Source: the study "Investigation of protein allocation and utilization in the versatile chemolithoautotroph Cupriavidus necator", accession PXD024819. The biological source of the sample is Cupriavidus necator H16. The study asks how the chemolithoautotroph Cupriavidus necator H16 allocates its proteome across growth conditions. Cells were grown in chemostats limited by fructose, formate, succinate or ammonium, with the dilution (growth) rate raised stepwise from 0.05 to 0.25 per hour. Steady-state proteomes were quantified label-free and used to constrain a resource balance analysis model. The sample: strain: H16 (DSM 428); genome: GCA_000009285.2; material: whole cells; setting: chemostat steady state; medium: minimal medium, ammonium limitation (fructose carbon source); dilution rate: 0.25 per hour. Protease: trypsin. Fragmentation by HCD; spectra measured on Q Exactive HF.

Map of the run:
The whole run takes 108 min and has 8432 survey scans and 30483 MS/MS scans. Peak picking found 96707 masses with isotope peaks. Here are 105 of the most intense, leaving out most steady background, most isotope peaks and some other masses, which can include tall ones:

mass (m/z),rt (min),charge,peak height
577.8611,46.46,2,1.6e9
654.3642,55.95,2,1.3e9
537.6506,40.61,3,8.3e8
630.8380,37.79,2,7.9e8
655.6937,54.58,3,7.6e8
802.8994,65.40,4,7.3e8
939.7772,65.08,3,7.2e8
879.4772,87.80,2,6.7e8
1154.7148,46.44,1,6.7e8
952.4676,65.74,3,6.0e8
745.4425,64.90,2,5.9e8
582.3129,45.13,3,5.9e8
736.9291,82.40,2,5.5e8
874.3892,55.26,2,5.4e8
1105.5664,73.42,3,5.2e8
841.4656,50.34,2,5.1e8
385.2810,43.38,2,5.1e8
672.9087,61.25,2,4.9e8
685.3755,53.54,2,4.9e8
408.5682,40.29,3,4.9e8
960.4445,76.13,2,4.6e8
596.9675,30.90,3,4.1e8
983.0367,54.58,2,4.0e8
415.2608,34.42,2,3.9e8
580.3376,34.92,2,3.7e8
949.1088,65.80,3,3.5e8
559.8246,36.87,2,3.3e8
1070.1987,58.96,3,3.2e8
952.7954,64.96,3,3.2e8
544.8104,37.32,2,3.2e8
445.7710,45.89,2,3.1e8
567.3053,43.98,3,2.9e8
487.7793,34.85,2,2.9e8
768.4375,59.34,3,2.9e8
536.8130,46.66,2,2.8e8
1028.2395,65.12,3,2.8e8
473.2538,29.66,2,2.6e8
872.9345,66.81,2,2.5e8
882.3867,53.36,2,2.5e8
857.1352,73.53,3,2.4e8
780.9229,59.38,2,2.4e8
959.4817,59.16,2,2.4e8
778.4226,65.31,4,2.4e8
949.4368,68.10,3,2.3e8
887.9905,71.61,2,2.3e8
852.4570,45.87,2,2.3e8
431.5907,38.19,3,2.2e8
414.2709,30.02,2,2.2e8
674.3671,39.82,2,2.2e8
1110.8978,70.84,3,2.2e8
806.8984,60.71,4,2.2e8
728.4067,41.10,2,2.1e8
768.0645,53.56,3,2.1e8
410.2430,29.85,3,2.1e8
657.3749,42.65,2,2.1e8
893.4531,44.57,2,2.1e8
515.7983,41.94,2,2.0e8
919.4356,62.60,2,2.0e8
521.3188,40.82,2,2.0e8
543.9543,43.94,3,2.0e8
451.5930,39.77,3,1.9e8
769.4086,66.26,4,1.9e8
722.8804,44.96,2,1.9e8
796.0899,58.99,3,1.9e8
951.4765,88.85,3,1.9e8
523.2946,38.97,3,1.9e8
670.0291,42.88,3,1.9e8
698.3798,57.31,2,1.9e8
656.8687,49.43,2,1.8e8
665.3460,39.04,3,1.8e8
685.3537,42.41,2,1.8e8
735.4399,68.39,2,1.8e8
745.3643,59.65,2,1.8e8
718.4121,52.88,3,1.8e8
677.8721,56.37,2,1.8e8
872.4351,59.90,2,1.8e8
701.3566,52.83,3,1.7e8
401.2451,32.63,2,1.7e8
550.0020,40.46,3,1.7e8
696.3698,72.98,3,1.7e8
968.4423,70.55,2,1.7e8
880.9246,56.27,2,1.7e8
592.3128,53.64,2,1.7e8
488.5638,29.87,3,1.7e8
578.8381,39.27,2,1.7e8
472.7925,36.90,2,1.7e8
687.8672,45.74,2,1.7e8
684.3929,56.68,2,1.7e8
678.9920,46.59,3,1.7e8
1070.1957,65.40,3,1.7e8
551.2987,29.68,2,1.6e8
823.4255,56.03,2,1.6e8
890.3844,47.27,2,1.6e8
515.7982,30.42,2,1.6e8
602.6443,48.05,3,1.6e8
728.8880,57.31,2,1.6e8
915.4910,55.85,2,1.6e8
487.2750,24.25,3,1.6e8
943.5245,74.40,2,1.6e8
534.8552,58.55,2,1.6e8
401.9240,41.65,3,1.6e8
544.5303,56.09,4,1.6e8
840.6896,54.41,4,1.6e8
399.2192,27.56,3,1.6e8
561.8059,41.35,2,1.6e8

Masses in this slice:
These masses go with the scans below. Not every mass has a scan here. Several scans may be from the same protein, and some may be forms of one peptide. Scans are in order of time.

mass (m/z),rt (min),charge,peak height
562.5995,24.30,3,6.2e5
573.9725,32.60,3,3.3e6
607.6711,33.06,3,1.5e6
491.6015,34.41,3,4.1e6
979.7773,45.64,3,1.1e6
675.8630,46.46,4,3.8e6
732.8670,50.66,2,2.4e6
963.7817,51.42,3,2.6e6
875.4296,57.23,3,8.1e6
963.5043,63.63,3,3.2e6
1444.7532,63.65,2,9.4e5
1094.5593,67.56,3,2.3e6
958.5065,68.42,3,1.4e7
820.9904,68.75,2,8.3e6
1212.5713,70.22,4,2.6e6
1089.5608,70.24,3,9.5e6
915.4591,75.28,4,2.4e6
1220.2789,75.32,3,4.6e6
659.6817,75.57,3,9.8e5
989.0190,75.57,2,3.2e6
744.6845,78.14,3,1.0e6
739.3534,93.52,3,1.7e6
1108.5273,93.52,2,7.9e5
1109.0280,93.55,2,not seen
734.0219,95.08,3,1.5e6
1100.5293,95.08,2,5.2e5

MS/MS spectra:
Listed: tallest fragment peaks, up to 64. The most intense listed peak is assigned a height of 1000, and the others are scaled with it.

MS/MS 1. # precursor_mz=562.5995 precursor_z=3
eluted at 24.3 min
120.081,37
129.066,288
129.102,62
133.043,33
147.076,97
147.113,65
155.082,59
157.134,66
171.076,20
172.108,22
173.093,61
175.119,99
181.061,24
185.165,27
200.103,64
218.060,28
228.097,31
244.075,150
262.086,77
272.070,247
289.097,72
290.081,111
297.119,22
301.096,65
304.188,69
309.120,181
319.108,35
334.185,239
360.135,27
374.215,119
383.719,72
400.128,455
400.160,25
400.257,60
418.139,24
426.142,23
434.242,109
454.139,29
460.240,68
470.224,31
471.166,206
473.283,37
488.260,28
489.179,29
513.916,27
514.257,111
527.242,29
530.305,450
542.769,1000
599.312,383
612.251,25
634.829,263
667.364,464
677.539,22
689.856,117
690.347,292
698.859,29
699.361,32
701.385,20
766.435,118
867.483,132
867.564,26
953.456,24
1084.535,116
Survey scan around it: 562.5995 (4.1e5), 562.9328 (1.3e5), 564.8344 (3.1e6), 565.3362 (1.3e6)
Peak assignments: y(1) +R = 175.119; y(4) +AGA = 374.215; y(5) +V = 473.283; y(6) +G = 530.305; y(7) +H = 667.364; y(7)^2 = 334.185; y(8) +V = 766.435; y(8)^2 = 383.719; y(9) +T = 867.483; y(9)^2 = 434.242; y(10)^2 +C(+57.02) = 514.257; y(11) +G = 1084.535; y(11)^2 = 542.769; y(12)^2 +I = 599.312; y(13)^2 +A = 634.829; y(14)^2 +Q = 698.859; b(2) +EC(+57.02) = 290.081; b(3) +Q = 418.139; b(4) +A = 489.179; y(14)-H2O^2 = 689.856; y(14)-NH3^2 = 690.347; b(2)-H2O = 272.070; b(3)-H2O = 400.128; b(4)-H2O = 471.166; a(2) = 262.086; internal AG = 129.066; internal QA-CO = 172.108; internal QA = 200.103; internal GC(+57.02) = 218.060; internal C(+57.02)Q = 289.097; internal GC(+57.02)T-H2O = 301.096; internal GC(+57.02)T = 319.108; internal C(+57.02)QA = 360.135; C(cam) immonium = 133.043; y(14)^2 M+1 = 699.361
Call: EC(+57.02)QAIGC(+57.02)TVHGVAGAR
Estimated confidence: 99%

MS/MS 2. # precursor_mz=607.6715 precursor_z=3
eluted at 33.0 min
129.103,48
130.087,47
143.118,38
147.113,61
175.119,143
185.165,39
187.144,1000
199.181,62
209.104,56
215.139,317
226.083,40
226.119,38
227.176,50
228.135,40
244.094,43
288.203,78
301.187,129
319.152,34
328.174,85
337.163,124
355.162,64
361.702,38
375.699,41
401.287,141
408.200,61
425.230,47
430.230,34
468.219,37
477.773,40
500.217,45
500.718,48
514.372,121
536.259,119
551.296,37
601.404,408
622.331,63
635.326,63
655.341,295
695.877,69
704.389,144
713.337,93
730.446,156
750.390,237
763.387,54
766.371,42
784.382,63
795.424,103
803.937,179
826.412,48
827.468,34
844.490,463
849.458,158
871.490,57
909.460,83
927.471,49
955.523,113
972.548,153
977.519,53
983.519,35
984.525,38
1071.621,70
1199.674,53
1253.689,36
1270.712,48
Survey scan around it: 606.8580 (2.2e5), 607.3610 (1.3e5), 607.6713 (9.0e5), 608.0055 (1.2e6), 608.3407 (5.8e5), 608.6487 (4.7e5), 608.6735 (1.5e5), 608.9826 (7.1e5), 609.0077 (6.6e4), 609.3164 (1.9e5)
Peak assignments: y(1) +R = 175.119; y(2) +I = 288.203; y(3) +L = 401.287; y(4) +L = 514.372; y(5) +S = 601.404; y(6) +E = 730.446; y(7) +N = 844.490; y(8) +Q = 972.548; y(9) +V = 1071.621; y(10) +Q = 1199.674; y(11) +A = 1270.712; y(12)^2 +H = 704.389; y(14)^2 +AQ = 803.937; b(2) +TL = 215.139; b(5) +AQH = 551.296; b(6) +A = 622.331; b(7) +Q = 750.390; b(7)^2 = 375.699; b(8) +V = 849.458; b(8)^2 = 425.230; b(9) +Q = 977.519; y(7)-NH3 = 827.468; y(8)-NH3 = 955.523; y(8)-H2O^2 = 477.773; y(11)-NH3 = 1253.689; y(12)-NH3^2 = 695.877; y(14)-NH3^2 = 795.424; a(2) = 187.144; internal LL-CO = 199.181; internal HA = 209.104; internal NE-H2O = 226.083; internal LL = 227.176; internal QV = 228.135; internal NE = 244.094; internal AQH = 337.163; internal AQHA = 408.200
Call: TLAQHAQVQNESLLIR
Estimated confidence: 99%
Looks chimeric with: GQYGHAVITLEPQEPGK (3+), giving y(1) = 147.113; y(3) = 301.187; y(4) = 430.230; y(6) = 655.341; b(7) = 713.337; y(7) = 784.382; b(9) = 927.471

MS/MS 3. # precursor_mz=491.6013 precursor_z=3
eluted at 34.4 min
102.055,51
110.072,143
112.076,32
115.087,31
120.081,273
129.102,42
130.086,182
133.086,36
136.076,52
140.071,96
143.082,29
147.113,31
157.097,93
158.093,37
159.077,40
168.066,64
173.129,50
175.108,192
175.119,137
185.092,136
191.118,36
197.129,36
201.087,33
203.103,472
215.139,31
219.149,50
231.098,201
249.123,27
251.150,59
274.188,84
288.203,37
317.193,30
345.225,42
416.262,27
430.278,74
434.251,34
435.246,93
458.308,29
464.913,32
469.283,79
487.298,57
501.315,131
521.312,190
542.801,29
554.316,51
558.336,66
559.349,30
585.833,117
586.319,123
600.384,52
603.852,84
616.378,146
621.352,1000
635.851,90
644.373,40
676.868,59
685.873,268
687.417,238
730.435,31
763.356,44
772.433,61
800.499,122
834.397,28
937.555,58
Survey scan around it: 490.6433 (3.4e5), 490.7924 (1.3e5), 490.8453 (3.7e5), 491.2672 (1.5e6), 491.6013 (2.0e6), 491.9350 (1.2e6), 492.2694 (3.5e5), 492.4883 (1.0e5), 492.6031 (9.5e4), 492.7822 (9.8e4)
Peak assignments: y(1) +R = 175.119; y(2) +L = 288.203; y(3) +G = 345.225; y(4) +L = 458.308; y(6) +GT = 616.378; y(7) +A = 687.417; y(8) +L = 800.499; y(9) +H = 937.555; y(9)^2 = 469.283; y(10)^2 +M(+15.99) = 542.801; y(11)^2 +S = 586.319; y(12)^2 +V = 635.851; b(2) +TT = 203.103; y(1)-NH3 = 158.093; y(11)-CH4SO^2 = 554.316; y(12)-CH4SO^2 = 603.852; b(2)-H2O = 185.092; a(2) = 175.108; H immonium = 110.072
Call: TTVSM(+15.99)HLAGTLGLR
Estimated confidence: 99%

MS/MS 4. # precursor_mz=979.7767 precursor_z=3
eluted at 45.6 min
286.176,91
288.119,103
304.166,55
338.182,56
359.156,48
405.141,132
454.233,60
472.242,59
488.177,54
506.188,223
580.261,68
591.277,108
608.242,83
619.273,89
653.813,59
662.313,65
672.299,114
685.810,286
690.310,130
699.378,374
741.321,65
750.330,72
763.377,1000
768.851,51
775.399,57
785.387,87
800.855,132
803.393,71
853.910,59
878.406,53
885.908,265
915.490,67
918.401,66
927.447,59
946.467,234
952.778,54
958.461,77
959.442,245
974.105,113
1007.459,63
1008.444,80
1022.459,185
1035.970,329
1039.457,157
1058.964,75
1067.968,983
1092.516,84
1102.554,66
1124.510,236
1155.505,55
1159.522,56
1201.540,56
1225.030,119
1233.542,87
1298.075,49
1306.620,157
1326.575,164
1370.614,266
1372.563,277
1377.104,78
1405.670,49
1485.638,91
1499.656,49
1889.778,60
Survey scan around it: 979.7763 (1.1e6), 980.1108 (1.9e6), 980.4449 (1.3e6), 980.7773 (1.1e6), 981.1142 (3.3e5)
Peak assignments: y(7) = 763.377; y(8) +D = 878.406; y(10) +GS = 1022.459; y(11) +H = 1159.522; y(11)^2 = 580.261; y(13) +PN = 1370.614; y(13)^2 = 685.810; y(14) +E = 1499.656; y(14)^2 = 750.330; y(15)^2 +T = 800.855; y(17)^2 +GL = 885.908; y(18)^2 +F = 959.442; y(19)^2 +C(+57.02) = 1039.457; y(20)^2 +G = 1067.968; y(21)^2 +I = 1124.510; y(22)^2 +W(+31.99) = 1233.542; y(23)^2 +E = 1298.075; y(24)^2 +G = 1326.575; y(25)^2 +T = 1377.104; y(25)^3 = 918.401; b(3) +LAT = 286.176; b(5) +GE = 472.242; b(6) +W(+31.99) = 690.310; b(7) +I = 803.393; y(7)-CH4SO = 699.378; y(10)-CH4SO = 958.461; y(13)-CH4SO = 1306.620; y(13)-CH4SO^2 = 653.813; y(14)-H2O^2 = 741.321; y(15)-CH4SO^2 = 768.851; y(17)-CH4SO^2 = 853.910; y(18)-CH4SO^2 = 927.447; y(19)-CH4SO^2 = 1007.459; y(20)-CH4SO^2 = 1035.970; y(20)-H2O^2 = 1058.964; y(21)-CH4SO^2 = 1092.516; y(22)-CH4SO^2 = 1201.540; y(22)-NH3^2 = 1225.030; b(5)-H2O = 454.233; b(6)-H2O = 672.299; b(7)-H2O = 785.387; a(6) = 662.313; a(7) = 775.399; precursor-NH3^3 = 974.105; internal TGE = 288.119; internal ATGE = 359.156; internal GEW(+31.99) = 405.141; internal TGEW(+31.99) = 506.188; internal PNHGSD = 608.242
Call: LATGEW(+31.99)IGC(+57.02)FGLTEPNHGSDPGSM(+15.99)VTR
Estimated confidence: 85%

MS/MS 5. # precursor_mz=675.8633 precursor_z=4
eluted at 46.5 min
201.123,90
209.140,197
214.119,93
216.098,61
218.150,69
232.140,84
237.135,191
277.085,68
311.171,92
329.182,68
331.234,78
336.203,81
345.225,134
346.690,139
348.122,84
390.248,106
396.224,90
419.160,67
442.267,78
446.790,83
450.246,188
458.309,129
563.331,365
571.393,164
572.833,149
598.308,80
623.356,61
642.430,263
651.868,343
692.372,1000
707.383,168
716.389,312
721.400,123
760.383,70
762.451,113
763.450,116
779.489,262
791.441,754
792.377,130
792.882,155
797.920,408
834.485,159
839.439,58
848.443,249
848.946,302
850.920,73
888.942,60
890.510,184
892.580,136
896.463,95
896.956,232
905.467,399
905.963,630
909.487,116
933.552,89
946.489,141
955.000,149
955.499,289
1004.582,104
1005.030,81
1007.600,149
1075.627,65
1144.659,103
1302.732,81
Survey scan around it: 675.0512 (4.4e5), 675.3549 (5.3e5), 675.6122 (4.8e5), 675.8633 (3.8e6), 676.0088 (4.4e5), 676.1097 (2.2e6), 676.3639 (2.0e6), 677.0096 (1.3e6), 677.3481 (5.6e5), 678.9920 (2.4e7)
Peak assignments: y(2) +GR = 232.140; y(3) +L = 345.225; y(4) +I = 458.309; y(5) +L = 571.393; y(6) +A = 642.430; y(7) +H = 779.489; y(7)^2 = 390.248; y(8) +I = 892.580; y(8)^2 = 446.790; y(9) +D = 1007.600; y(10) +H = 1144.659; y(10)^2 = 572.833; y(11)^2 +T = 623.356; y(12) +G = 1302.732; y(12)^2 = 651.868; y(13)^2 +E = 716.389; y(14)^2 +Y = 797.920; y(15)^2 +T = 848.443; y(16)^2 +N = 905.467; y(17)^2 +V = 955.000; b(2) +HV = 237.135; b(3) +V = 336.203; b(4) +N = 450.246; b(5) +L = 563.331; b(6) +E = 692.372; b(6)^2 = 346.690; b(7) +V = 791.441; b(7)^2 = 396.224; b(8) +V = 890.510; y(13)-H2O^2 = 707.383; y(15)-H2O^2 = 839.439; y(16)-H2O^2 = 896.463; y(16)-NH3^2 = 896.956; y(17)-NH3^2 = 946.489; a(2) = 209.140; a(7) = 763.450; internal VN = 214.119; internal NT = 216.098; y(15)^2 M+1 = 848.946; y(16)^2 M+1 = 905.963; y(17)^2 M+1 = 955.499
Call: HVVNLEVVNTYEGTHDIHALILGR isolated at M+1
Estimated confidence: 99%

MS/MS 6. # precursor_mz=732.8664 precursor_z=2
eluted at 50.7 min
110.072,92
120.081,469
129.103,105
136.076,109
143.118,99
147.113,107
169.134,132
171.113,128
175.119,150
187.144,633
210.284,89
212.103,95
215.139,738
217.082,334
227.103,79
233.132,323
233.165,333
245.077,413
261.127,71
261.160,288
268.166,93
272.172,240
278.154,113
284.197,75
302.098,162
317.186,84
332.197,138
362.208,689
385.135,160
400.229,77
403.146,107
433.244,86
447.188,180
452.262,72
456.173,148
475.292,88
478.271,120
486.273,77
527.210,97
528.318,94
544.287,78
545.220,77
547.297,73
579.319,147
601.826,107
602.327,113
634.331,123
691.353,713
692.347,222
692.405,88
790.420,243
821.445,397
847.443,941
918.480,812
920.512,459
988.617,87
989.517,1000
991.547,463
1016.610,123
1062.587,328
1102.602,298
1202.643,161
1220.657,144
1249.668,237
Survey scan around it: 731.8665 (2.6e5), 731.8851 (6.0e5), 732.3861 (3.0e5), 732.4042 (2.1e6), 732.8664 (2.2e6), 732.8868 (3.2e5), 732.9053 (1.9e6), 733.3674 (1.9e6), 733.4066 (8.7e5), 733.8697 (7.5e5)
Peak assignments: y(1) +K = 147.113; y(2) +M = 278.154; y(4) +SI = 478.271; y(5) +T = 579.319; y(6) +I = 692.405; y(7) +E = 821.445; y(8) +V = 920.512; y(9) +A = 991.547; y(10) +A = 1062.587; y(12) +GT = 1220.657; b(2) +DE = 245.077; b(3) +G = 302.098; b(4) +T = 403.146; b(6) +AA = 545.220; y(1)-H2O = 129.103; y(2)-NH3 = 261.127; y(12)-H2O = 1202.643; y(12)-H2O^2 = 601.826; b(4)-H2O = 385.135; b(5)-H2O = 456.173; b(6)-H2O = 527.210; a(2) = 217.082; y(12)-H2O^2 M+1 = 602.327
Call: DEGTAAVEITSIMK
Estimated confidence: 99%
Looks chimeric with: TIFIAAGVGSFQPR (2+), giving y(1) = 175.119; b(2) = 215.139; y(2) = 272.172; b(3) = 362.208; y(3) = 400.229; b(4) = 475.292; y(4) = 547.297; y(5) = 634.331; y(6) = 691.353; y(7) = 790.420; y(8) = 847.443; y(9) = 918.480; y(10) = 989.517; y(11) = 1102.602; y(12) = 1249.668

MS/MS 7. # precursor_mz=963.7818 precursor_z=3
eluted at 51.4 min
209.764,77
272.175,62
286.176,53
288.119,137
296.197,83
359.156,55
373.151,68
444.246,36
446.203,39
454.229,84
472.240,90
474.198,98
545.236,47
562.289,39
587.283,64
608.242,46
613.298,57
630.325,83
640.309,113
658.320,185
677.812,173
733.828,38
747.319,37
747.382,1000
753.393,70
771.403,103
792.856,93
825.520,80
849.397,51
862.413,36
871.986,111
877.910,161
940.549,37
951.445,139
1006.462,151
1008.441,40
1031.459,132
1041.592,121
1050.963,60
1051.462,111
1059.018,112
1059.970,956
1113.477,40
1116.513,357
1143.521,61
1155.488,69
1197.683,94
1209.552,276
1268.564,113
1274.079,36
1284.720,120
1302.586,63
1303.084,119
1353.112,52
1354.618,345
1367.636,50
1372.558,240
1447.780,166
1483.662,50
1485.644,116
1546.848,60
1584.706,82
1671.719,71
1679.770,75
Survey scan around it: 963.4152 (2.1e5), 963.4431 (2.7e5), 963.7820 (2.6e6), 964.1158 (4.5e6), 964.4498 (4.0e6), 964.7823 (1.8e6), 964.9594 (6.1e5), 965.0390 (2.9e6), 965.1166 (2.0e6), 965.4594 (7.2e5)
Relative to scan 4, this peptide measures about 47.98 Da lighter. The peaks in common include that scan's b(3) and b(5). Moved by the same mass, divided by the ion's charge: that scan's y(22)^2 to 1209.552, y(23)^2 to 1274.079, y(24)^2 to 1302.586, y(25)^2 to 1353.112.
Peak assignments: y(7) = 747.382; y(8) +D = 862.413; y(10) +GS = 1006.462; y(11) +H = 1143.521; y(13) +PN = 1354.618; y(13)^2 = 677.812; y(14) +E = 1483.662; y(15) +T = 1584.706; y(15)^2 = 792.856; y(16)^2 +L = 849.397; y(17)^2 +G = 877.910; y(18)^2 +F = 951.445; y(19)^2 +C(+57.02) = 1031.459; y(20)^2 +G = 1059.970; y(21)^2 +I = 1116.513; y(22)^2 +W = 1209.552; y(23)^2 +E = 1274.079; y(24)^2 +G = 1302.586; y(25)^2 +T = 1353.112; b(3) +LAT = 286.176; b(5) +GE = 472.240; b(6) +W = 658.320; b(7) +I = 771.403; y(16)-H2O = 1679.770; y(20)-H2O^2 = 1050.963; y(20)-NH3^2 = 1051.462; b(5)-H2O = 454.229; b(6)-H2O = 640.309; b(7)-H2O = 753.393; a(5) = 444.246; a(6) = 630.325; internal TGE = 288.119; internal ATGE = 359.156; internal GEW = 373.151; internal TGEW = 474.198; internal PNHGSD = 608.242; y(24)^2 M+1 = 1303.084
Call: LATGEWIGC(+57.02)FGLTEPNHGSDPGSMVTR
Estimated confidence: 99%

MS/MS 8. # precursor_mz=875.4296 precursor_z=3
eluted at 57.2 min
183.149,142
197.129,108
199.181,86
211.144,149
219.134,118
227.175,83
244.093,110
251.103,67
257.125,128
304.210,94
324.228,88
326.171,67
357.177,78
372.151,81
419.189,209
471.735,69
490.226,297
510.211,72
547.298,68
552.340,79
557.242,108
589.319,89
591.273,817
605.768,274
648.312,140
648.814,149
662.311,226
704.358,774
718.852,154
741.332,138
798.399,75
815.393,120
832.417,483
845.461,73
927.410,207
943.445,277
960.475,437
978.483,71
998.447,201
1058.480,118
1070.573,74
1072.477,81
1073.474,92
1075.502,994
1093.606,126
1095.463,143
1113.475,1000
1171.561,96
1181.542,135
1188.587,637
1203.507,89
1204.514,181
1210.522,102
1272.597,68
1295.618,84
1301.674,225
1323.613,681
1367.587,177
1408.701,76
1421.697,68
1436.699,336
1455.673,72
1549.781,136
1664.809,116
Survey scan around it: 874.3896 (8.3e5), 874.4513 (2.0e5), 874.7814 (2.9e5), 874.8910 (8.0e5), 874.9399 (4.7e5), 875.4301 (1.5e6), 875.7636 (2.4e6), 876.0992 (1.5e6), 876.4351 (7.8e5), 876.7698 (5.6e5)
Peak assignments: y(3) +DER = 419.189; y(4) +A = 490.226; y(5) +T = 591.273; y(6) +L = 704.358; y(7) +Q = 832.417; y(8) +Q = 960.475; y(9) +D = 1075.502; y(10) +L = 1188.587; y(11) +L = 1301.674; b(3) +AAN = 257.125; b(7) = 741.332; b(8) +W = 927.410; b(9) +A = 998.447; b(10) +D = 1113.475; b(10)^2 = 557.242; b(11) +P = 1210.522; b(11)^2 = 605.768; b(12) +L = 1323.613; b(12)^2 = 662.311; b(13) +L = 1436.699; b(13)^2 = 718.852; b(14) +L = 1549.781; b(15) +D = 1664.809; y(7)-NH3 = 815.393; y(8)-NH3 = 943.445; y(8)-H2O^2 = 471.735; y(9)-NH3 = 1058.480; y(10)-NH3 = 1171.561; b(10)-H2O = 1095.463; a(12) = 1295.618; a(13) = 1408.701; internal PL-CO = 183.149; internal LL-CO = 199.181; internal PL = 211.144; internal LL = 227.175; internal DQ = 244.093; internal PLL = 324.228; internal DPL = 326.171; internal LDQ = 357.177; internal DQQ = 372.151; internal HWAD = 510.211; internal PLLLD = 552.340
Call: AANAEFHWADPLLLDQQLTADER
Estimated confidence: 99%

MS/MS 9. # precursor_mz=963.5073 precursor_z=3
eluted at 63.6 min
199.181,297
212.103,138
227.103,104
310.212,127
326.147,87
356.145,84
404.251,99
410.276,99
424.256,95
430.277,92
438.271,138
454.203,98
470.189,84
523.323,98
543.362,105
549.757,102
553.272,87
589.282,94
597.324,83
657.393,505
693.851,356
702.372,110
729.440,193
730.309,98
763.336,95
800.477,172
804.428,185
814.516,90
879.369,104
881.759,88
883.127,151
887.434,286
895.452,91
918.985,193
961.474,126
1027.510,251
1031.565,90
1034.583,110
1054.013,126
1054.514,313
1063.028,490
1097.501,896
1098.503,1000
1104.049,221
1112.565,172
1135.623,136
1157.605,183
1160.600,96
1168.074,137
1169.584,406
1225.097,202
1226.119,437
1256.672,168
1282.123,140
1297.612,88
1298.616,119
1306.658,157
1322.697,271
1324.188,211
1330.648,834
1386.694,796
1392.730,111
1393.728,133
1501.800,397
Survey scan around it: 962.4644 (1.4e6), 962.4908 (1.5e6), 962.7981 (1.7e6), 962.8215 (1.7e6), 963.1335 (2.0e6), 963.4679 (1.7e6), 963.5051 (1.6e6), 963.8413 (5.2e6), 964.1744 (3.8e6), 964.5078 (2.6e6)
Peak assignments: y(4) = 404.251; y(7) +PGV = 657.393; y(8) +M(+15.99) = 804.428; y(10) +NI = 1031.565; y(11) +E = 1160.600; y(13) +PE = 1386.694; y(13)^2 = 693.851; b(6) = 589.282; b(7) +I = 702.372; b(11) = 1157.605; b(12) +V = 1256.672; y(13)-CH4SO = 1322.697
Call: TSITGEIVLDQVFVPEENIM(+15.99)PGVSGLK
Estimated confidence: 90%

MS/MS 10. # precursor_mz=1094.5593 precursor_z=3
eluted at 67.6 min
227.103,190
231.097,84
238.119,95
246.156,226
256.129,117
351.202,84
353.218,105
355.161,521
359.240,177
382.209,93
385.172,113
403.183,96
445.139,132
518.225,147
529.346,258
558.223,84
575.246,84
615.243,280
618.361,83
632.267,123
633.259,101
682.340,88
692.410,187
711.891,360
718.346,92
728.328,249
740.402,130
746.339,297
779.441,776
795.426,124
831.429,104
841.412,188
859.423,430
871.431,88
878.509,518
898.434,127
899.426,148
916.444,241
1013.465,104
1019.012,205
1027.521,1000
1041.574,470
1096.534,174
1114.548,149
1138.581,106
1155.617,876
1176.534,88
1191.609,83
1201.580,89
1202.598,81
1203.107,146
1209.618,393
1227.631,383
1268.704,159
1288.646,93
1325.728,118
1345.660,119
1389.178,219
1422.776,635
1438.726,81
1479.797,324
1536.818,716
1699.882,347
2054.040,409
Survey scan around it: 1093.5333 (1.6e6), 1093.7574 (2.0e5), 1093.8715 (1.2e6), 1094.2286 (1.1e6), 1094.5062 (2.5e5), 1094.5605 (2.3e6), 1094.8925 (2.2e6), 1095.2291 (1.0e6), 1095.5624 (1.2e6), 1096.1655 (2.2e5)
Peak assignments: y(2) +AR = 246.156; y(3) +I = 359.240; y(5) +GL = 529.346; y(6) +Y = 692.410; y(7) +S = 779.441; y(8) +V = 878.509; y(9) +Y = 1041.574; y(10) +N = 1155.617; y(11) +L = 1268.704; y(12) +G = 1325.728; y(13) +P = 1422.776; y(13)^2 = 711.891; y(14) +G = 1479.797; y(14)^2 = 740.402; y(15) +G = 1536.818; y(16) +Y = 1699.882; y(19) +PEQ = 2054.040; y(19)^2 = 1027.521; b(6) = 633.259; b(7) +L = 746.339; b(8) +L = 859.423; b(9) +G = 916.444; b(11) +PT = 1114.548; b(12) +I = 1227.631; y(10)-NH3 = 1138.581; y(19)-NH3^2 = 1019.012; y(23)-NH3^2 = 1203.107; b(4)-H2O = 445.139; b(5)-H2O = 558.223; b(6)-H2O = 615.243; b(7)-CH4SO = 682.340; b(7)-H2O = 728.328; b(8)-CH4SO = 795.426; b(8)-H2O = 841.412; b(9)-H2O = 898.434; b(11)-H2O = 1096.534; b(12)-H2O = 1209.618; a(7) = 718.346; a(8) = 831.429; internal PE = 227.103; internal GPT-H2O = 238.119; internal GPT = 256.129; internal PEQ = 355.161; internal PGLN = 382.209; internal PEQY = 518.225; internal PEQYG = 575.246; internal PEQYGG = 632.267
Call: EM(+15.99)GELGLLGPTIPEQYGGPGLNYVSYGLIAR isolated at M+1
Estimated confidence: 99%

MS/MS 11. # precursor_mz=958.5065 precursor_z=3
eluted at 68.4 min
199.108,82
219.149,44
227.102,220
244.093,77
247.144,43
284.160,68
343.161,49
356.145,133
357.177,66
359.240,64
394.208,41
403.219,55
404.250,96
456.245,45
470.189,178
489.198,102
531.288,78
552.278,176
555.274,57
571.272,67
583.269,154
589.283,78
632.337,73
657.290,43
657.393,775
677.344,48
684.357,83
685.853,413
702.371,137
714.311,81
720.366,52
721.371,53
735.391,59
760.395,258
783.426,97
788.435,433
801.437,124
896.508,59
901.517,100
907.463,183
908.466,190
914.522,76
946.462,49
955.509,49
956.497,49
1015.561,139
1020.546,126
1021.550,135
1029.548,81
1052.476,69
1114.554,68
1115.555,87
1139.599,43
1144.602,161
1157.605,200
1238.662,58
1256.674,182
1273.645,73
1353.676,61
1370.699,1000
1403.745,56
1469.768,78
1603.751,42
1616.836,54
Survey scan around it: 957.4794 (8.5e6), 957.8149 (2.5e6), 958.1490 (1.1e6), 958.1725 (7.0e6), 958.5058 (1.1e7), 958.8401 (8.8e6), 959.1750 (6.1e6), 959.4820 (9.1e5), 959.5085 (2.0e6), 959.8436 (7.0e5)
Peak assignments: y(4) = 404.250; y(7) +PGV = 657.393; y(8) +M = 788.435; y(9) +I = 901.517; y(10) +N = 1015.561; y(11) +E = 1144.602; y(12) +E = 1273.645; y(13) +P = 1370.699; y(13)^2 = 685.853; y(14) +V = 1469.768; y(14)^2 = 735.391; y(15) +F = 1616.836; b(4) = 403.219; b(6) +GE = 589.283; b(7) +I = 702.371; b(8) +V = 801.437; b(9) +L = 914.522; b(10) +D = 1029.548; b(11) +Q = 1157.605; b(12) +V = 1256.674; b(13) +F = 1403.745; y(13)-NH3 = 1353.676; y(13)-NH3^2 = 677.344; b(3)-H2O = 284.160; b(6)-H2O = 571.272; b(7)-H2O = 684.357; b(8)-H2O = 783.426; b(9)-H2O = 896.508; b(11)-H2O = 1139.599; b(12)-H2O = 1238.662; internal PE-CO = 199.108; internal VF-CO = 219.149; internal PE = 227.102; internal DQ = 244.093; internal VF = 247.144; internal DQV = 343.161; internal PEE = 356.145; internal LDQ = 357.177; internal VLDQ = 456.245; internal PEEN = 470.189; internal PEENI = 583.269; internal PEENIM = 714.311
Call: TSITGEIVLDQVFVPEENIMPGVSGLK isolated at M+1
Estimated confidence: 99%

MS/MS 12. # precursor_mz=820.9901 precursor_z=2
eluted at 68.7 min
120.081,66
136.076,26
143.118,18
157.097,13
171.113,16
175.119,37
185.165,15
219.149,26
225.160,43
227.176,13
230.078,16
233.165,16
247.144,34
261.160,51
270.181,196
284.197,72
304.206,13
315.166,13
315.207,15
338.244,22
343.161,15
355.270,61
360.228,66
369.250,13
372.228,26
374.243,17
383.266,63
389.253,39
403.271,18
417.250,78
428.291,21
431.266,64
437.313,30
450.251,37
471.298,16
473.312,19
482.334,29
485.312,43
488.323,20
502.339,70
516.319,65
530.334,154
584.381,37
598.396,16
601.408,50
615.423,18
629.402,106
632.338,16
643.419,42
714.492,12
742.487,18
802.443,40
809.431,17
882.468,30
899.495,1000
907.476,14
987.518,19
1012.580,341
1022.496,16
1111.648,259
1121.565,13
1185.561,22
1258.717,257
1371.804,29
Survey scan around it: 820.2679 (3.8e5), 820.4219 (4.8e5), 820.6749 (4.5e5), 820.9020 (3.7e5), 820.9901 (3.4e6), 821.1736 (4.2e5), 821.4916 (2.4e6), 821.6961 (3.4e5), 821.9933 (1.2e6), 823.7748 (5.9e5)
Peak assignments: y(1) +R = 175.119; y(3) +TI = 389.253; y(5) +NE = 632.338; y(7) +GI = 802.443; y(8) +P = 899.495; y(8)^2 = 450.251; y(9) +I = 1012.580; y(10) +V = 1111.648; y(11) +F = 1258.717; y(12) +L = 1371.804; b(2) +VG = 157.097; b(3) +L = 270.181; b(4) +L = 383.266; b(5) +F = 530.334; b(6) +V = 629.402; b(7) +I = 742.487; y(3)-NH3 = 372.228; y(8)-NH3 = 882.468; a(4) = 355.270; a(5) = 502.339; a(6) = 601.408; a(7) = 714.492; internal GL-CO = 143.118; internal GL = 171.113; internal FV-CO = 219.149; internal LL = 227.176; internal LF-CO = 233.165; internal FV = 247.144; internal LF = 261.160; internal GLL = 284.197; internal LFV = 360.228; internal LLF = 374.243; internal GLLF = 431.266; internal LLFV = 473.312; F immonium = 120.081
Call: VGLLFVIPGINETIR
Estimated confidence: 99%

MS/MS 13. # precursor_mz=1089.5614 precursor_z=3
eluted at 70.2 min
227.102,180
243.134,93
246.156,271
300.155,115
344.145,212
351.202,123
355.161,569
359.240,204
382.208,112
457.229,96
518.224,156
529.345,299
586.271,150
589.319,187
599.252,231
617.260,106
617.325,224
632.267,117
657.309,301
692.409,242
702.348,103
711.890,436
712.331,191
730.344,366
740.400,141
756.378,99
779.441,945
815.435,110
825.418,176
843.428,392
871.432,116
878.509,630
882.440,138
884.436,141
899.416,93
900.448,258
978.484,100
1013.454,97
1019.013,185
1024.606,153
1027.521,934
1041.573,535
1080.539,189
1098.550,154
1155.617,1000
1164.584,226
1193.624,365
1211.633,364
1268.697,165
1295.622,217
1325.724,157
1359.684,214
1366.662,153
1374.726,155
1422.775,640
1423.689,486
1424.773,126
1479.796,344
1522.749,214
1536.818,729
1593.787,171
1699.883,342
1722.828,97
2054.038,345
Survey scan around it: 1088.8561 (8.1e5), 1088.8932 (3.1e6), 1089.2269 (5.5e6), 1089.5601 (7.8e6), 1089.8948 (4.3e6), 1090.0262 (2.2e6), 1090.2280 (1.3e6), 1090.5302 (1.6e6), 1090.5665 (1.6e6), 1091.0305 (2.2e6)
Peak assignments: y(2) +AR = 246.156; y(3) +I = 359.240; y(5) +GL = 529.345; y(6) +Y = 692.409; y(7) +S = 779.441; y(8) +V = 878.509; y(9) +Y = 1041.573; y(10) +N = 1155.617; y(11) +L = 1268.697; y(12) +G = 1325.724; y(13) +P = 1422.775; y(13)^2 = 711.890; y(14) +G = 1479.796; y(14)^2 = 740.400; y(15) +G = 1536.818; y(16) +Y = 1699.883; y(19) +PEQ = 2054.038; y(19)^2 = 1027.521; b(6) = 617.260; b(7) +L = 730.344; b(8) +L = 843.428; b(9) +G = 900.448; b(11) +PT = 1098.550; b(12) +I = 1211.633; y(19)-NH3^2 = 1019.013; b(6)-H2O = 599.252; b(7)-H2O = 712.331; b(8)-H2O = 825.418; b(9)-H2O = 882.440; b(11)-H2O = 1080.539; b(12)-H2O = 1193.624; a(7) = 702.348; a(8) = 815.435; internal PE = 227.102; internal EL = 243.134; internal GEL = 300.155; internal PEQ = 355.161; internal PGLN = 382.208; internal PEQY = 518.224; internal PEQYGG = 632.267
Call: EMGELGLLGPTIPEQYGGPGLNYVSYGLIAR isolated at M+2
Estimated confidence: 99%

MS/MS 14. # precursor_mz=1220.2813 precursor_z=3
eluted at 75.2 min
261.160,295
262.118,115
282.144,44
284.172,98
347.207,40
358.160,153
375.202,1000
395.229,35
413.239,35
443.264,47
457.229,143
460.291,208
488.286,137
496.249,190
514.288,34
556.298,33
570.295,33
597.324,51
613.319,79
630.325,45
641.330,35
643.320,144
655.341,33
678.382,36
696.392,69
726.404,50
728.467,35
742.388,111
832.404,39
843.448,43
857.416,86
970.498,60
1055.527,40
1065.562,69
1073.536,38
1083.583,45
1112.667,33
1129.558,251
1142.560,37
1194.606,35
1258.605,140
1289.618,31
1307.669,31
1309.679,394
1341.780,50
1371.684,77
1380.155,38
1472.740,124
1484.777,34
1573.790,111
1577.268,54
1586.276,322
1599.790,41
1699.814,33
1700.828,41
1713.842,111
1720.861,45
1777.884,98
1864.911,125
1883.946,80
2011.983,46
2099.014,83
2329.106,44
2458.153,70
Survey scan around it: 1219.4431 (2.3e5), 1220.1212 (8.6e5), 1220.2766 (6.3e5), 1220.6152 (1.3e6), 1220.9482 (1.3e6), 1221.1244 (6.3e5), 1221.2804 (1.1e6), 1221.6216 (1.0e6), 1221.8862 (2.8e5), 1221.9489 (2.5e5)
Peak assignments: y(2) +HK = 284.172; y(4) +PD = 496.249; y(5) +F = 643.320; y(6) +V = 742.388; y(7) +D = 857.416; y(8) +L = 970.498; y(9) +L = 1083.583; y(11) +PE = 1309.679; y(11)^2 = 655.341; y(12) +Y = 1472.740; y(13) +T = 1573.790; y(14) +F = 1720.861; y(15) +G = 1777.884; y(16) +S = 1864.911; y(17) +F = 2011.983; y(18) +S = 2099.014; y(20) +TE = 2329.106; y(21) +E = 2458.153; y(24)^2 +TTV = 1380.155; y(28)^2 = 1586.276; b(2) +IF = 261.160; b(3) +N = 375.202; b(4) +I = 488.286; y(10)-H2O = 1194.606; y(28)-H2O^2 = 1577.268; a(3) = 347.207; a(4) = 460.291; internal FN = 262.118; internal IPTT = 413.239; internal PTTIT = 514.288
Call: IFNIPTTITTVETESFSGFTYPELLDVFPDHK
Estimated confidence: 99%

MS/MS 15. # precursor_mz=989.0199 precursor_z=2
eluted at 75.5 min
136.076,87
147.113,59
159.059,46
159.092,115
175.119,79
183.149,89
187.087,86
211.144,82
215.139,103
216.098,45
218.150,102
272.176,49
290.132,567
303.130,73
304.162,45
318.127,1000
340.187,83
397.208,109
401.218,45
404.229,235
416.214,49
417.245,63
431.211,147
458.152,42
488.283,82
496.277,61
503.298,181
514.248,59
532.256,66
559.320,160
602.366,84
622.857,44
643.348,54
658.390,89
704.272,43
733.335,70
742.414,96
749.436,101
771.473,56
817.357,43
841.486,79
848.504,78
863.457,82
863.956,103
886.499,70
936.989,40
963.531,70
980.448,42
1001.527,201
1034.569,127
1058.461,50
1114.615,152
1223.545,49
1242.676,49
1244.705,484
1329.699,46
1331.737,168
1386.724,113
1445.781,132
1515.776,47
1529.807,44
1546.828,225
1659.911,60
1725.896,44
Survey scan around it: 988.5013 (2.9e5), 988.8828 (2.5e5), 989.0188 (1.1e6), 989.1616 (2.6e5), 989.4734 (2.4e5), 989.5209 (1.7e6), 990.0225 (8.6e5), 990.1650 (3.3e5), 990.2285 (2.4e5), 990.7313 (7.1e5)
Peak assignments: y(1) +K = 147.113; y(2) +A = 218.150; y(3) +W = 404.229; y(4) +V = 503.298; y(5) +V = 602.366; y(6) +F = 749.436; y(7) +V = 848.504; y(8) +D = 963.531; y(9) +A = 1034.569; y(11) +PI = 1244.705; y(11)^2 = 622.857; y(12) +S = 1331.737; y(13) +N = 1445.781; y(14) +T = 1546.828; y(15) +I = 1659.911; b(2) +MW = 318.127; b(3) +I = 431.211; b(4) +T = 532.256; b(6) +NS = 733.335; y(14)-NH3 = 1529.807; b(4)-H2O = 514.248; a(2) = 290.132; internal PI-CO = 183.149; internal PI = 211.144; internal IT = 215.139; internal TN = 216.098; internal TNS = 303.130; internal PIAD = 397.208; internal WIT = 401.218; internal ITNS = 416.214; internal PIADV = 496.277; internal PIADVF = 643.348; W immonium = 159.092
Call: MWITNSPIADVFVVWAK
Estimated confidence: 99%

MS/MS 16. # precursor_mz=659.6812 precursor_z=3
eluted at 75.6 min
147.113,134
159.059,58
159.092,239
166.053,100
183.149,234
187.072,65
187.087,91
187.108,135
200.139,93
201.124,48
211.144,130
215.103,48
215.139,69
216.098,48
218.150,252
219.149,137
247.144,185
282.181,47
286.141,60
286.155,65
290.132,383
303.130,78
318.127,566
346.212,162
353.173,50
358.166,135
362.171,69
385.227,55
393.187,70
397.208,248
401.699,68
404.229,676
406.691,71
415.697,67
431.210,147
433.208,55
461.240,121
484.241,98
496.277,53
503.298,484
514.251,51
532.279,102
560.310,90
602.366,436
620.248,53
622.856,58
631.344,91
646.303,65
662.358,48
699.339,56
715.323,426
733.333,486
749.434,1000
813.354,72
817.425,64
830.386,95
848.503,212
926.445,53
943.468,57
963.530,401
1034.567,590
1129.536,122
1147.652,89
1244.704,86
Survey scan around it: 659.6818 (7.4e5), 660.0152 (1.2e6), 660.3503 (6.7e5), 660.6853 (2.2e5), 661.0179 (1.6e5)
The same neutral mass as scan 15, in a different charge state and at about the same time. Shared peaks include scan 15's y(4), y(5), y(6), y(7), y(8), y(9), y(11) and y(11)^2.
Peak assignments: y(1) +K = 147.113; y(2) +A = 218.150; y(3) +W = 404.229; y(4) +V = 503.298; y(5) +V = 602.366; y(6) +F = 749.434; y(7) +V = 848.503; y(8) +D = 963.530; y(9) +A = 1034.567; y(10) +I = 1147.652; y(11) +P = 1244.704; y(11)^2 = 622.856; b(2) +MW = 318.127; b(3) +I = 431.210; b(5) +TN = 646.303; b(6) +S = 733.333; b(7) +P = 830.386; b(8) +I = 943.468; b(10) +AD = 1129.536; y(2)-H2O = 200.139; y(2)-NH3 = 201.124; b(4)-H2O = 514.251; b(6)-H2O = 715.323; b(7)-NH3 = 813.354; b(8)-NH3 = 926.445; a(2) = 290.132; internal PI-CO = 183.149; internal AD = 187.072; internal DV-CO = 187.108; internal PI = 211.144; internal DV = 215.103; internal IT = 215.139; internal TN = 216.098; internal VF-CO = 219.149; internal VF = 247.144; internal PIA = 282.181; internal ADV = 286.141; internal VW = 286.155; internal TNS = 303.130; internal VFV = 346.212; internal DVF = 362.171; internal PIAD = 397.208; internal ADVF = 433.208; internal DVFV = 461.240; internal PIADV = 496.277; W immonium = 159.092
Call: MWITNSPIADVFVVWAK
Estimated confidence: 99%

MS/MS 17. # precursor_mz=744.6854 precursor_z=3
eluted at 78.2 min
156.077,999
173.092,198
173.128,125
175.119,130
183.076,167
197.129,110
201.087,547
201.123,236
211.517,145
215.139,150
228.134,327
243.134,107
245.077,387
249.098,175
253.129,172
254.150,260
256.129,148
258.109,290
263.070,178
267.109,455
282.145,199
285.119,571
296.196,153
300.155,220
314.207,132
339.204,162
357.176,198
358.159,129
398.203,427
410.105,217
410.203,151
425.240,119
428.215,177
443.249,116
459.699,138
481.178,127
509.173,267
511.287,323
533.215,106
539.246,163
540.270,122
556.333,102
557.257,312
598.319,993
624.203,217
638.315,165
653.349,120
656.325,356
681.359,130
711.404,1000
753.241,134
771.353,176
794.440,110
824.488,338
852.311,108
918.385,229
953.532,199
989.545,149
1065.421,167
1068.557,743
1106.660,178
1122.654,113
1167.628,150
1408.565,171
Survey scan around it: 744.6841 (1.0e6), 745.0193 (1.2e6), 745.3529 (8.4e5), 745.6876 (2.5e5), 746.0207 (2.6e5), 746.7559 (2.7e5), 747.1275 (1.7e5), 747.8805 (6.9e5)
Peak assignments: y(1) +H = 156.077; y(2) +E = 285.119; y(3) +I = 398.203; y(4) +L = 511.287; y(5) +S = 598.319; y(6) +L = 711.404; y(7) +I = 824.488; y(8) +E = 953.532; y(9) +D = 1068.557; y(10) +V = 1167.628; b(2) +EA = 201.087; b(3) +V = 300.155; b(4) +Q = 428.215; b(5) +E = 557.257; b(6) +V = 656.325; b(7) +D = 771.353; b(8) +M(+15.99) = 918.385; b(9) +M(+15.99) = 1065.421; b(12) +VDE = 1408.565; y(2)-H2O = 267.109; b(2)-H2O = 183.076; b(3)-H2O = 282.145; b(4)-H2O = 410.203; b(5)-H2O = 539.246; b(6)-H2O = 638.315; a(2) = 173.092; internal LS-CO = 173.128; internal LS = 201.123; internal EI-CO = 215.139; internal VQ = 228.134; internal EI = 243.134; internal DE = 245.077; internal QE = 258.109; internal DM(+15.99) = 263.070; internal ILS-H2O = 296.196; internal ILS = 314.207; internal VQE = 357.176; internal DEI = 358.159; internal DM(+15.99)M(+15.99) = 410.105; internal EILS = 443.249; internal VDM(+15.99)M(+15.99) = 509.173
Call: EAVQEVDM(+15.99)M(+15.99)VDEILSLIEH
Estimated confidence: 99%

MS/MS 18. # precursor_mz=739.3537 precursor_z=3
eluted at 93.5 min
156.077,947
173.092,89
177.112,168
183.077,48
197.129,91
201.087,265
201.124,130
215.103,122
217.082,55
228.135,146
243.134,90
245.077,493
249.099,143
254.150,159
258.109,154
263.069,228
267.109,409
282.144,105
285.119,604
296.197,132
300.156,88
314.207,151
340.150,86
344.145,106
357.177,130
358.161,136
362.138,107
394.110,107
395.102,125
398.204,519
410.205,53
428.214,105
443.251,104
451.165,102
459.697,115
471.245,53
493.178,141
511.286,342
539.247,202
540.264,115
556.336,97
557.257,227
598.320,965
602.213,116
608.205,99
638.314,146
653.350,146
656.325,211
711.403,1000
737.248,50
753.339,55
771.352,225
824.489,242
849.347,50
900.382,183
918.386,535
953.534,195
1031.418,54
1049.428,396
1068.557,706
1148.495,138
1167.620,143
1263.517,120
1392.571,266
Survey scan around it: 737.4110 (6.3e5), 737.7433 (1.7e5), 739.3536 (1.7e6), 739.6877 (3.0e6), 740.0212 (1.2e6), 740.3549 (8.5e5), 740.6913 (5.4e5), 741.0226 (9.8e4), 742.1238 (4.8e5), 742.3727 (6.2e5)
Relative to scan 17, this peptide measures about 16.00 Da lighter. Recurring here: that scan's y(3), y(4), y(5), y(6), y(7), y(8), y(9) and y(10). Moved by the same mass: that scan's b(9) to 1049.428, b(12) to 1392.571.
Peak assignments: y(1) +H = 156.077; y(2) +E = 285.119; y(3) +I = 398.204; y(4) +L = 511.286; y(5) +S = 598.320; y(6) +L = 711.403; y(7) +I = 824.489; y(8) +E = 953.534; y(9) +D = 1068.557; y(10) +V = 1167.620; b(2) +EA = 201.087; b(3) +V = 300.156; b(4) +Q = 428.214; b(5) +E = 557.257; b(6) +V = 656.325; b(7) +D = 771.352; b(8) +M(+15.99) = 918.386; b(9) +M = 1049.428; b(10) +V = 1148.495; b(11) +D = 1263.517; b(12) +E = 1392.571; y(2)-H2O = 267.109; b(2)-H2O = 183.077; b(3)-H2O = 282.144; b(4)-H2O = 410.205; b(5)-H2O = 539.247; b(6)-H2O = 638.314; b(7)-H2O = 753.339; b(8)-H2O = 900.382; b(9)-H2O = 1031.418; a(2) = 173.092; internal LS = 201.124; internal VD = 215.103; internal DE-CO = 217.082; internal VQ = 228.135; internal EI = 243.134; internal DE = 245.077; internal QE = 258.109; internal DM(+15.99) = 263.069; internal ILS-H2O = 296.197; internal ILS = 314.207; internal DEI-H2O = 340.150; internal EVD = 344.145; internal VQE = 357.177; internal DEI = 358.161; internal VDM(+15.99) = 362.138; internal DM(+15.99)M = 394.110; internal EILS = 443.251; internal DEIL = 471.245; internal VDM(+15.99)M = 493.178
Call: EAVQEVDM(+15.99)MVDEILSLIEH
Estimated confidence: 99%

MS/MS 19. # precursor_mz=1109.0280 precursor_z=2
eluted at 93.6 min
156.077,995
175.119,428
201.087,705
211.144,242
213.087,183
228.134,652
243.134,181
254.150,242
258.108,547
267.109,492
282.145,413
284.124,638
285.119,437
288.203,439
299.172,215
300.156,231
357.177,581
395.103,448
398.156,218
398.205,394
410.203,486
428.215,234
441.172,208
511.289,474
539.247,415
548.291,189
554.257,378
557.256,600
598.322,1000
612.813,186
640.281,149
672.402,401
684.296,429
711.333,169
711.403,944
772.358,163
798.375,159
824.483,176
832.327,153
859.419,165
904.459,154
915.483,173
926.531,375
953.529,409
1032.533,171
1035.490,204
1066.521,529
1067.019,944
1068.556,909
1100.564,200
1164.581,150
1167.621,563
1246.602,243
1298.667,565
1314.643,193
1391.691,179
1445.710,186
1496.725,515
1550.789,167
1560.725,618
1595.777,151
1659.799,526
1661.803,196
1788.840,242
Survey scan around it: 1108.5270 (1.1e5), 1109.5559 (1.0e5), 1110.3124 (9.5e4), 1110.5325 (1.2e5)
Peak assignments: y(1) +H = 156.077; y(2) +E = 285.119; y(3) +I = 398.205; y(4) +L = 511.289; y(5) +S = 598.322; y(6) +L = 711.403; y(7) +I = 824.483; y(8) +E = 953.529; y(9) +D = 1068.556; y(10) +V = 1167.621; y(11) +M = 1298.667; y(12) +M(+15.99) = 1445.710; y(13) +D = 1560.725; y(14) +V = 1659.799; y(15) +E = 1788.840; b(2) +EA = 201.087; b(3) +V = 300.156; b(4) +Q = 428.215; b(5) +E = 557.256; y(2)-H2O = 267.109; y(13)-CH4SO = 1496.725; y(18)-NH3^2 = 1035.490; b(3)-H2O = 282.145; b(4)-H2O = 410.203; b(5)-H2O = 539.247; internal VQ = 228.134; internal EI = 243.134; internal QE = 258.108; internal AVQ = 299.172; internal VQE = 357.177
Call: EAVQEVDM(+15.99)MVDEILSLIEH isolated at M+1
Estimated confidence: 80%
Alternative assignments: EAVQEVDMM(+15.99)VDEILSLIEH isolated at M+1 [20%]
The site of the modification is ambiguous.

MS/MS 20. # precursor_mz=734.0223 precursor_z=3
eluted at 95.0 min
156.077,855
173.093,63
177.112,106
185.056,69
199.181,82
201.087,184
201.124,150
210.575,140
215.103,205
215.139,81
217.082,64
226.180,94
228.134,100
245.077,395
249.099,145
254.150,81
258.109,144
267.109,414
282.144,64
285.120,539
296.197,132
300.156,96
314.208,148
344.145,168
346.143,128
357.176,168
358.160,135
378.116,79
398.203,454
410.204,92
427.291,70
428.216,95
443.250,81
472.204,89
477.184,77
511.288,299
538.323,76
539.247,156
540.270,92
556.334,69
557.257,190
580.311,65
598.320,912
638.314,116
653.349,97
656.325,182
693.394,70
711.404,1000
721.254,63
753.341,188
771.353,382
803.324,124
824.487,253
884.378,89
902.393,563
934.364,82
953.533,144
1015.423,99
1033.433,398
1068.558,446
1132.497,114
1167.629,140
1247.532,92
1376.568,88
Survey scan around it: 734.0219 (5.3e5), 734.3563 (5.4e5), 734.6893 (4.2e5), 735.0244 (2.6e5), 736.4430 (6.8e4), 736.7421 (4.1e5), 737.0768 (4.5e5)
Against scan 18, the neutral mass is about 15.99 Da lighter. The peaks in common include that scan's y(3), y(4), y(5), y(6), y(7), y(8), y(9) and y(10). Shifted by that mass: scan 18's b(8) to 902.393, b(9) to 1033.433, b(10) to 1132.497, b(11) to 1247.532, b(12) to 1376.568.
Peak assignments: y(1) +H = 156.077; y(2) +E = 285.120; y(3) +I = 398.203; y(4) +L = 511.288; y(5) +S = 598.320; y(6) +L = 711.404; y(7) +I = 824.487; y(8) +E = 953.533; y(9) +D = 1068.558; y(10) +V = 1167.629; b(2) +EA = 201.087; b(3) +V = 300.156; b(4) +Q = 428.216; b(5) +E = 557.257; b(6) +V = 656.325; b(7) +D = 771.353; b(8) +M = 902.393; b(9) +M = 1033.433; b(10) +V = 1132.497; b(11) +D = 1247.532; b(12) +E = 1376.568; y(2)-H2O = 267.109; y(5)-H2O = 580.311; y(6)-H2O = 693.394; b(3)-H2O = 282.144; b(4)-H2O = 410.204; b(5)-H2O = 539.247; b(6)-H2O = 638.314; b(7)-H2O = 753.341; b(8)-H2O = 884.378; b(9)-H2O = 1015.423; a(2) = 173.093; internal LS = 201.124; internal VD = 215.103; internal DE-CO = 217.082; internal VQ = 228.134; internal DE = 245.077; internal QE = 258.109; internal ILS-H2O = 296.197; internal ILS = 314.208; internal EVD = 344.145; internal VDM = 346.143; internal VQE = 357.176; internal DEI = 358.160; internal DMM = 378.116; internal ILSL = 427.291; internal EILS = 443.250; internal QEVD = 472.204; internal VDMM = 477.184
Call: EAVQEVDMMVDEILSLIEH
Estimated confidence: 99%

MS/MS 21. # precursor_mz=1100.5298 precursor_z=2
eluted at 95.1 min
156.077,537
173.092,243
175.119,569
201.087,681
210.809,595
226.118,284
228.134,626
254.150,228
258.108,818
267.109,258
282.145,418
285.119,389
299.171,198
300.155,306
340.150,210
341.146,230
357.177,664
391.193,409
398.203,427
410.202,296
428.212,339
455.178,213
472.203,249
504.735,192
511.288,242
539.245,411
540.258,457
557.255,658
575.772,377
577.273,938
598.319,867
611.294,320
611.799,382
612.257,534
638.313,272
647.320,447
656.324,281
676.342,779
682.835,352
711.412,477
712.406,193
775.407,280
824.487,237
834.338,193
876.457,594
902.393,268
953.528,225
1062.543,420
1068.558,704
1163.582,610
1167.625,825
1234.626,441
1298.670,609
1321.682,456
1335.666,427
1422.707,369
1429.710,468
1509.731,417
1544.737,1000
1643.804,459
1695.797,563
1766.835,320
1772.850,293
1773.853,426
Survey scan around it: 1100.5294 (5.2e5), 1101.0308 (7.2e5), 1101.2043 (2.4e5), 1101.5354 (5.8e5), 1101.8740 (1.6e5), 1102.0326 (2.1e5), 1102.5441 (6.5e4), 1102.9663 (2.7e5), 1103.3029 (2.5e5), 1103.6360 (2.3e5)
Same neutral mass as scan 20, at another charge and at about the same time. Shared peaks include that scan's y(2), y(3), y(4), y(5), y(7), y(8), y(9) and y(10).
Peak assignments: y(1) +H = 156.077; y(2) +E = 285.119; y(3) +I = 398.203; y(4) +L = 511.288; y(5) +S = 598.319; y(7) +IL = 824.487; y(8) +E = 953.528; y(9) +D = 1068.558; y(10) +V = 1167.625; y(11) +M = 1298.670; y(12) +M = 1429.710; y(13) +D = 1544.737; y(14) +V = 1643.804; y(15) +E = 1772.850; b(2) +EA = 201.087; b(3) +V = 300.155; b(4) +Q = 428.212; b(5) +E = 557.255; b(6) +V = 656.324; b(8) +DM = 902.393; y(2)-H2O = 267.109; b(3)-H2O = 282.145; b(4)-H2O = 410.202; b(5)-H2O = 539.245; b(6)-H2O = 638.313; a(2) = 173.092; internal VQ = 228.134; internal QE = 258.108; internal AVQ = 299.171; internal VQE = 357.177; internal QEVD = 472.203; y(15) M+1 = 1773.853
Call: EAVQEVDMMVDEILSLIEH
Estimated confidence: 99%
Looks chimeric with: ITPQDGVDPVEAAAAVAGESSTATWTVVWTDR (3+), giving y(1) = 175.119; y(3) = 391.193; y(4) = 577.273; y(5) = 676.342; y(6) = 775.407; y(7) = 876.457; y(8) = 1062.543; y(9) = 1163.582; y(10) = 1234.626; y(11) = 1335.666; y(12) = 1422.707; y(13) = 1509.731; y(15) = 1695.797; y(16) = 1766.835

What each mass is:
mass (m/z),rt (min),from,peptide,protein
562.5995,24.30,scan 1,EC(+57.02)QAIGC(+57.02)TVHGVAGAR,parA3
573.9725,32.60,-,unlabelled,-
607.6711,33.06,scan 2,TLAQHAQVQNESLLIR,parA3
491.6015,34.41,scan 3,TTVSM(+15.99)HLAGTLGLR,parA3
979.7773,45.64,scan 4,LATGEW(+31.99)IGC(+57.02)FGLTEPNHGSDPGSM(+15.99)VTR,gcdH
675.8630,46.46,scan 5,HVVNLEVVNTYEGTHDIHALILGR isolated at M+1,gcdH
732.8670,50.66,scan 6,DEGTAAVEITSIMK,gcdH
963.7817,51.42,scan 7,LATGEWIGC(+57.02)FGLTEPNHGSDPGSMVTR,gcdH
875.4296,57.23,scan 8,AANAEFHWADPLLLDQQLTADER,gcdH
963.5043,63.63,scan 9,TSITGEIVLDQVFVPEENIM(+15.99)PGVSGLK,gcdH
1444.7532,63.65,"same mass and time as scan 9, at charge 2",TSITGEIVLDQVFVPEENIM(+15.99)PGVSGLK,gcdH
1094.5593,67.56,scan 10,EM(+15.99)GELGLLGPTIPEQYGGPGLNYVSYGLIAR isolated at M+1,gcdH
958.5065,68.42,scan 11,TSITGEIVLDQVFVPEENIMPGVSGLK isolated at M+1,gcdH
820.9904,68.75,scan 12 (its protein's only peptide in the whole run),VGLLFVIPGINETIR,Predicted flavin-nucleotide-binding protein related to pyridoxine 5'-phosphate oxidase (Q0K810) (rests on one peptide)
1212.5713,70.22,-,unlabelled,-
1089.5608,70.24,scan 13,EMGELGLLGPTIPEQYGGPGLNYVSYGLIAR isolated at M+2,gcdH
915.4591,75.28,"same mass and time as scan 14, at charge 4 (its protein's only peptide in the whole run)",IFNIPTTITTVETESFSGFTYPELLDVFPDHK,Hydrolase (Q0JZU8) (rests on one peptide)
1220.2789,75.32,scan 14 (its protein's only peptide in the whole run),IFNIPTTITTVETESFSGFTYPELLDVFPDHK,Hydrolase (Q0JZU8) (rests on one peptide)
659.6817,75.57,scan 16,MWITNSPIADVFVVWAK,gcdH
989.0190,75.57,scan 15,MWITNSPIADVFVVWAK,gcdH
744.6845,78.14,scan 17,EAVQEVDM(+15.99)M(+15.99)VDEILSLIEH,parA3
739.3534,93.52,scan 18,EAVQEVDM(+15.99)MVDEILSLIEH,parA3
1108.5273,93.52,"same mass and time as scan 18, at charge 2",EAVQEVDM(+15.99)MVDEILSLIEH,parA3
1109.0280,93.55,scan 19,EAVQEVDM(+15.99)MVDEILSLIEH isolated at M+1 (site uncertain),parA3
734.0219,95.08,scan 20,EAVQEVDMMVDEILSLIEH,parA3
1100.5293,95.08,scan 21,EAVQEVDMMVDEILSLIEH,parA3

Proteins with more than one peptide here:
- Scans 1, 2, 3, 17, 18, 19, 20 and 21: 4 peptides of Chromosome partition protein ParA (parA3, Q0K5B5). These scans cover residues 18-31, 129-144 and 185-219 of its 219 residues.
- Scans 4, 5, 6, 7, 8, 9, 10, 11, 13, 15 and 16: 7 peptides of glutaryl-CoA dehydrogenase (ETF) (gcdH, Q0K7X5). These scans cover residues 2-24, 58-88, 128-154, 169-185, 220-246, 320-333 and 365-388 of its 397 residues.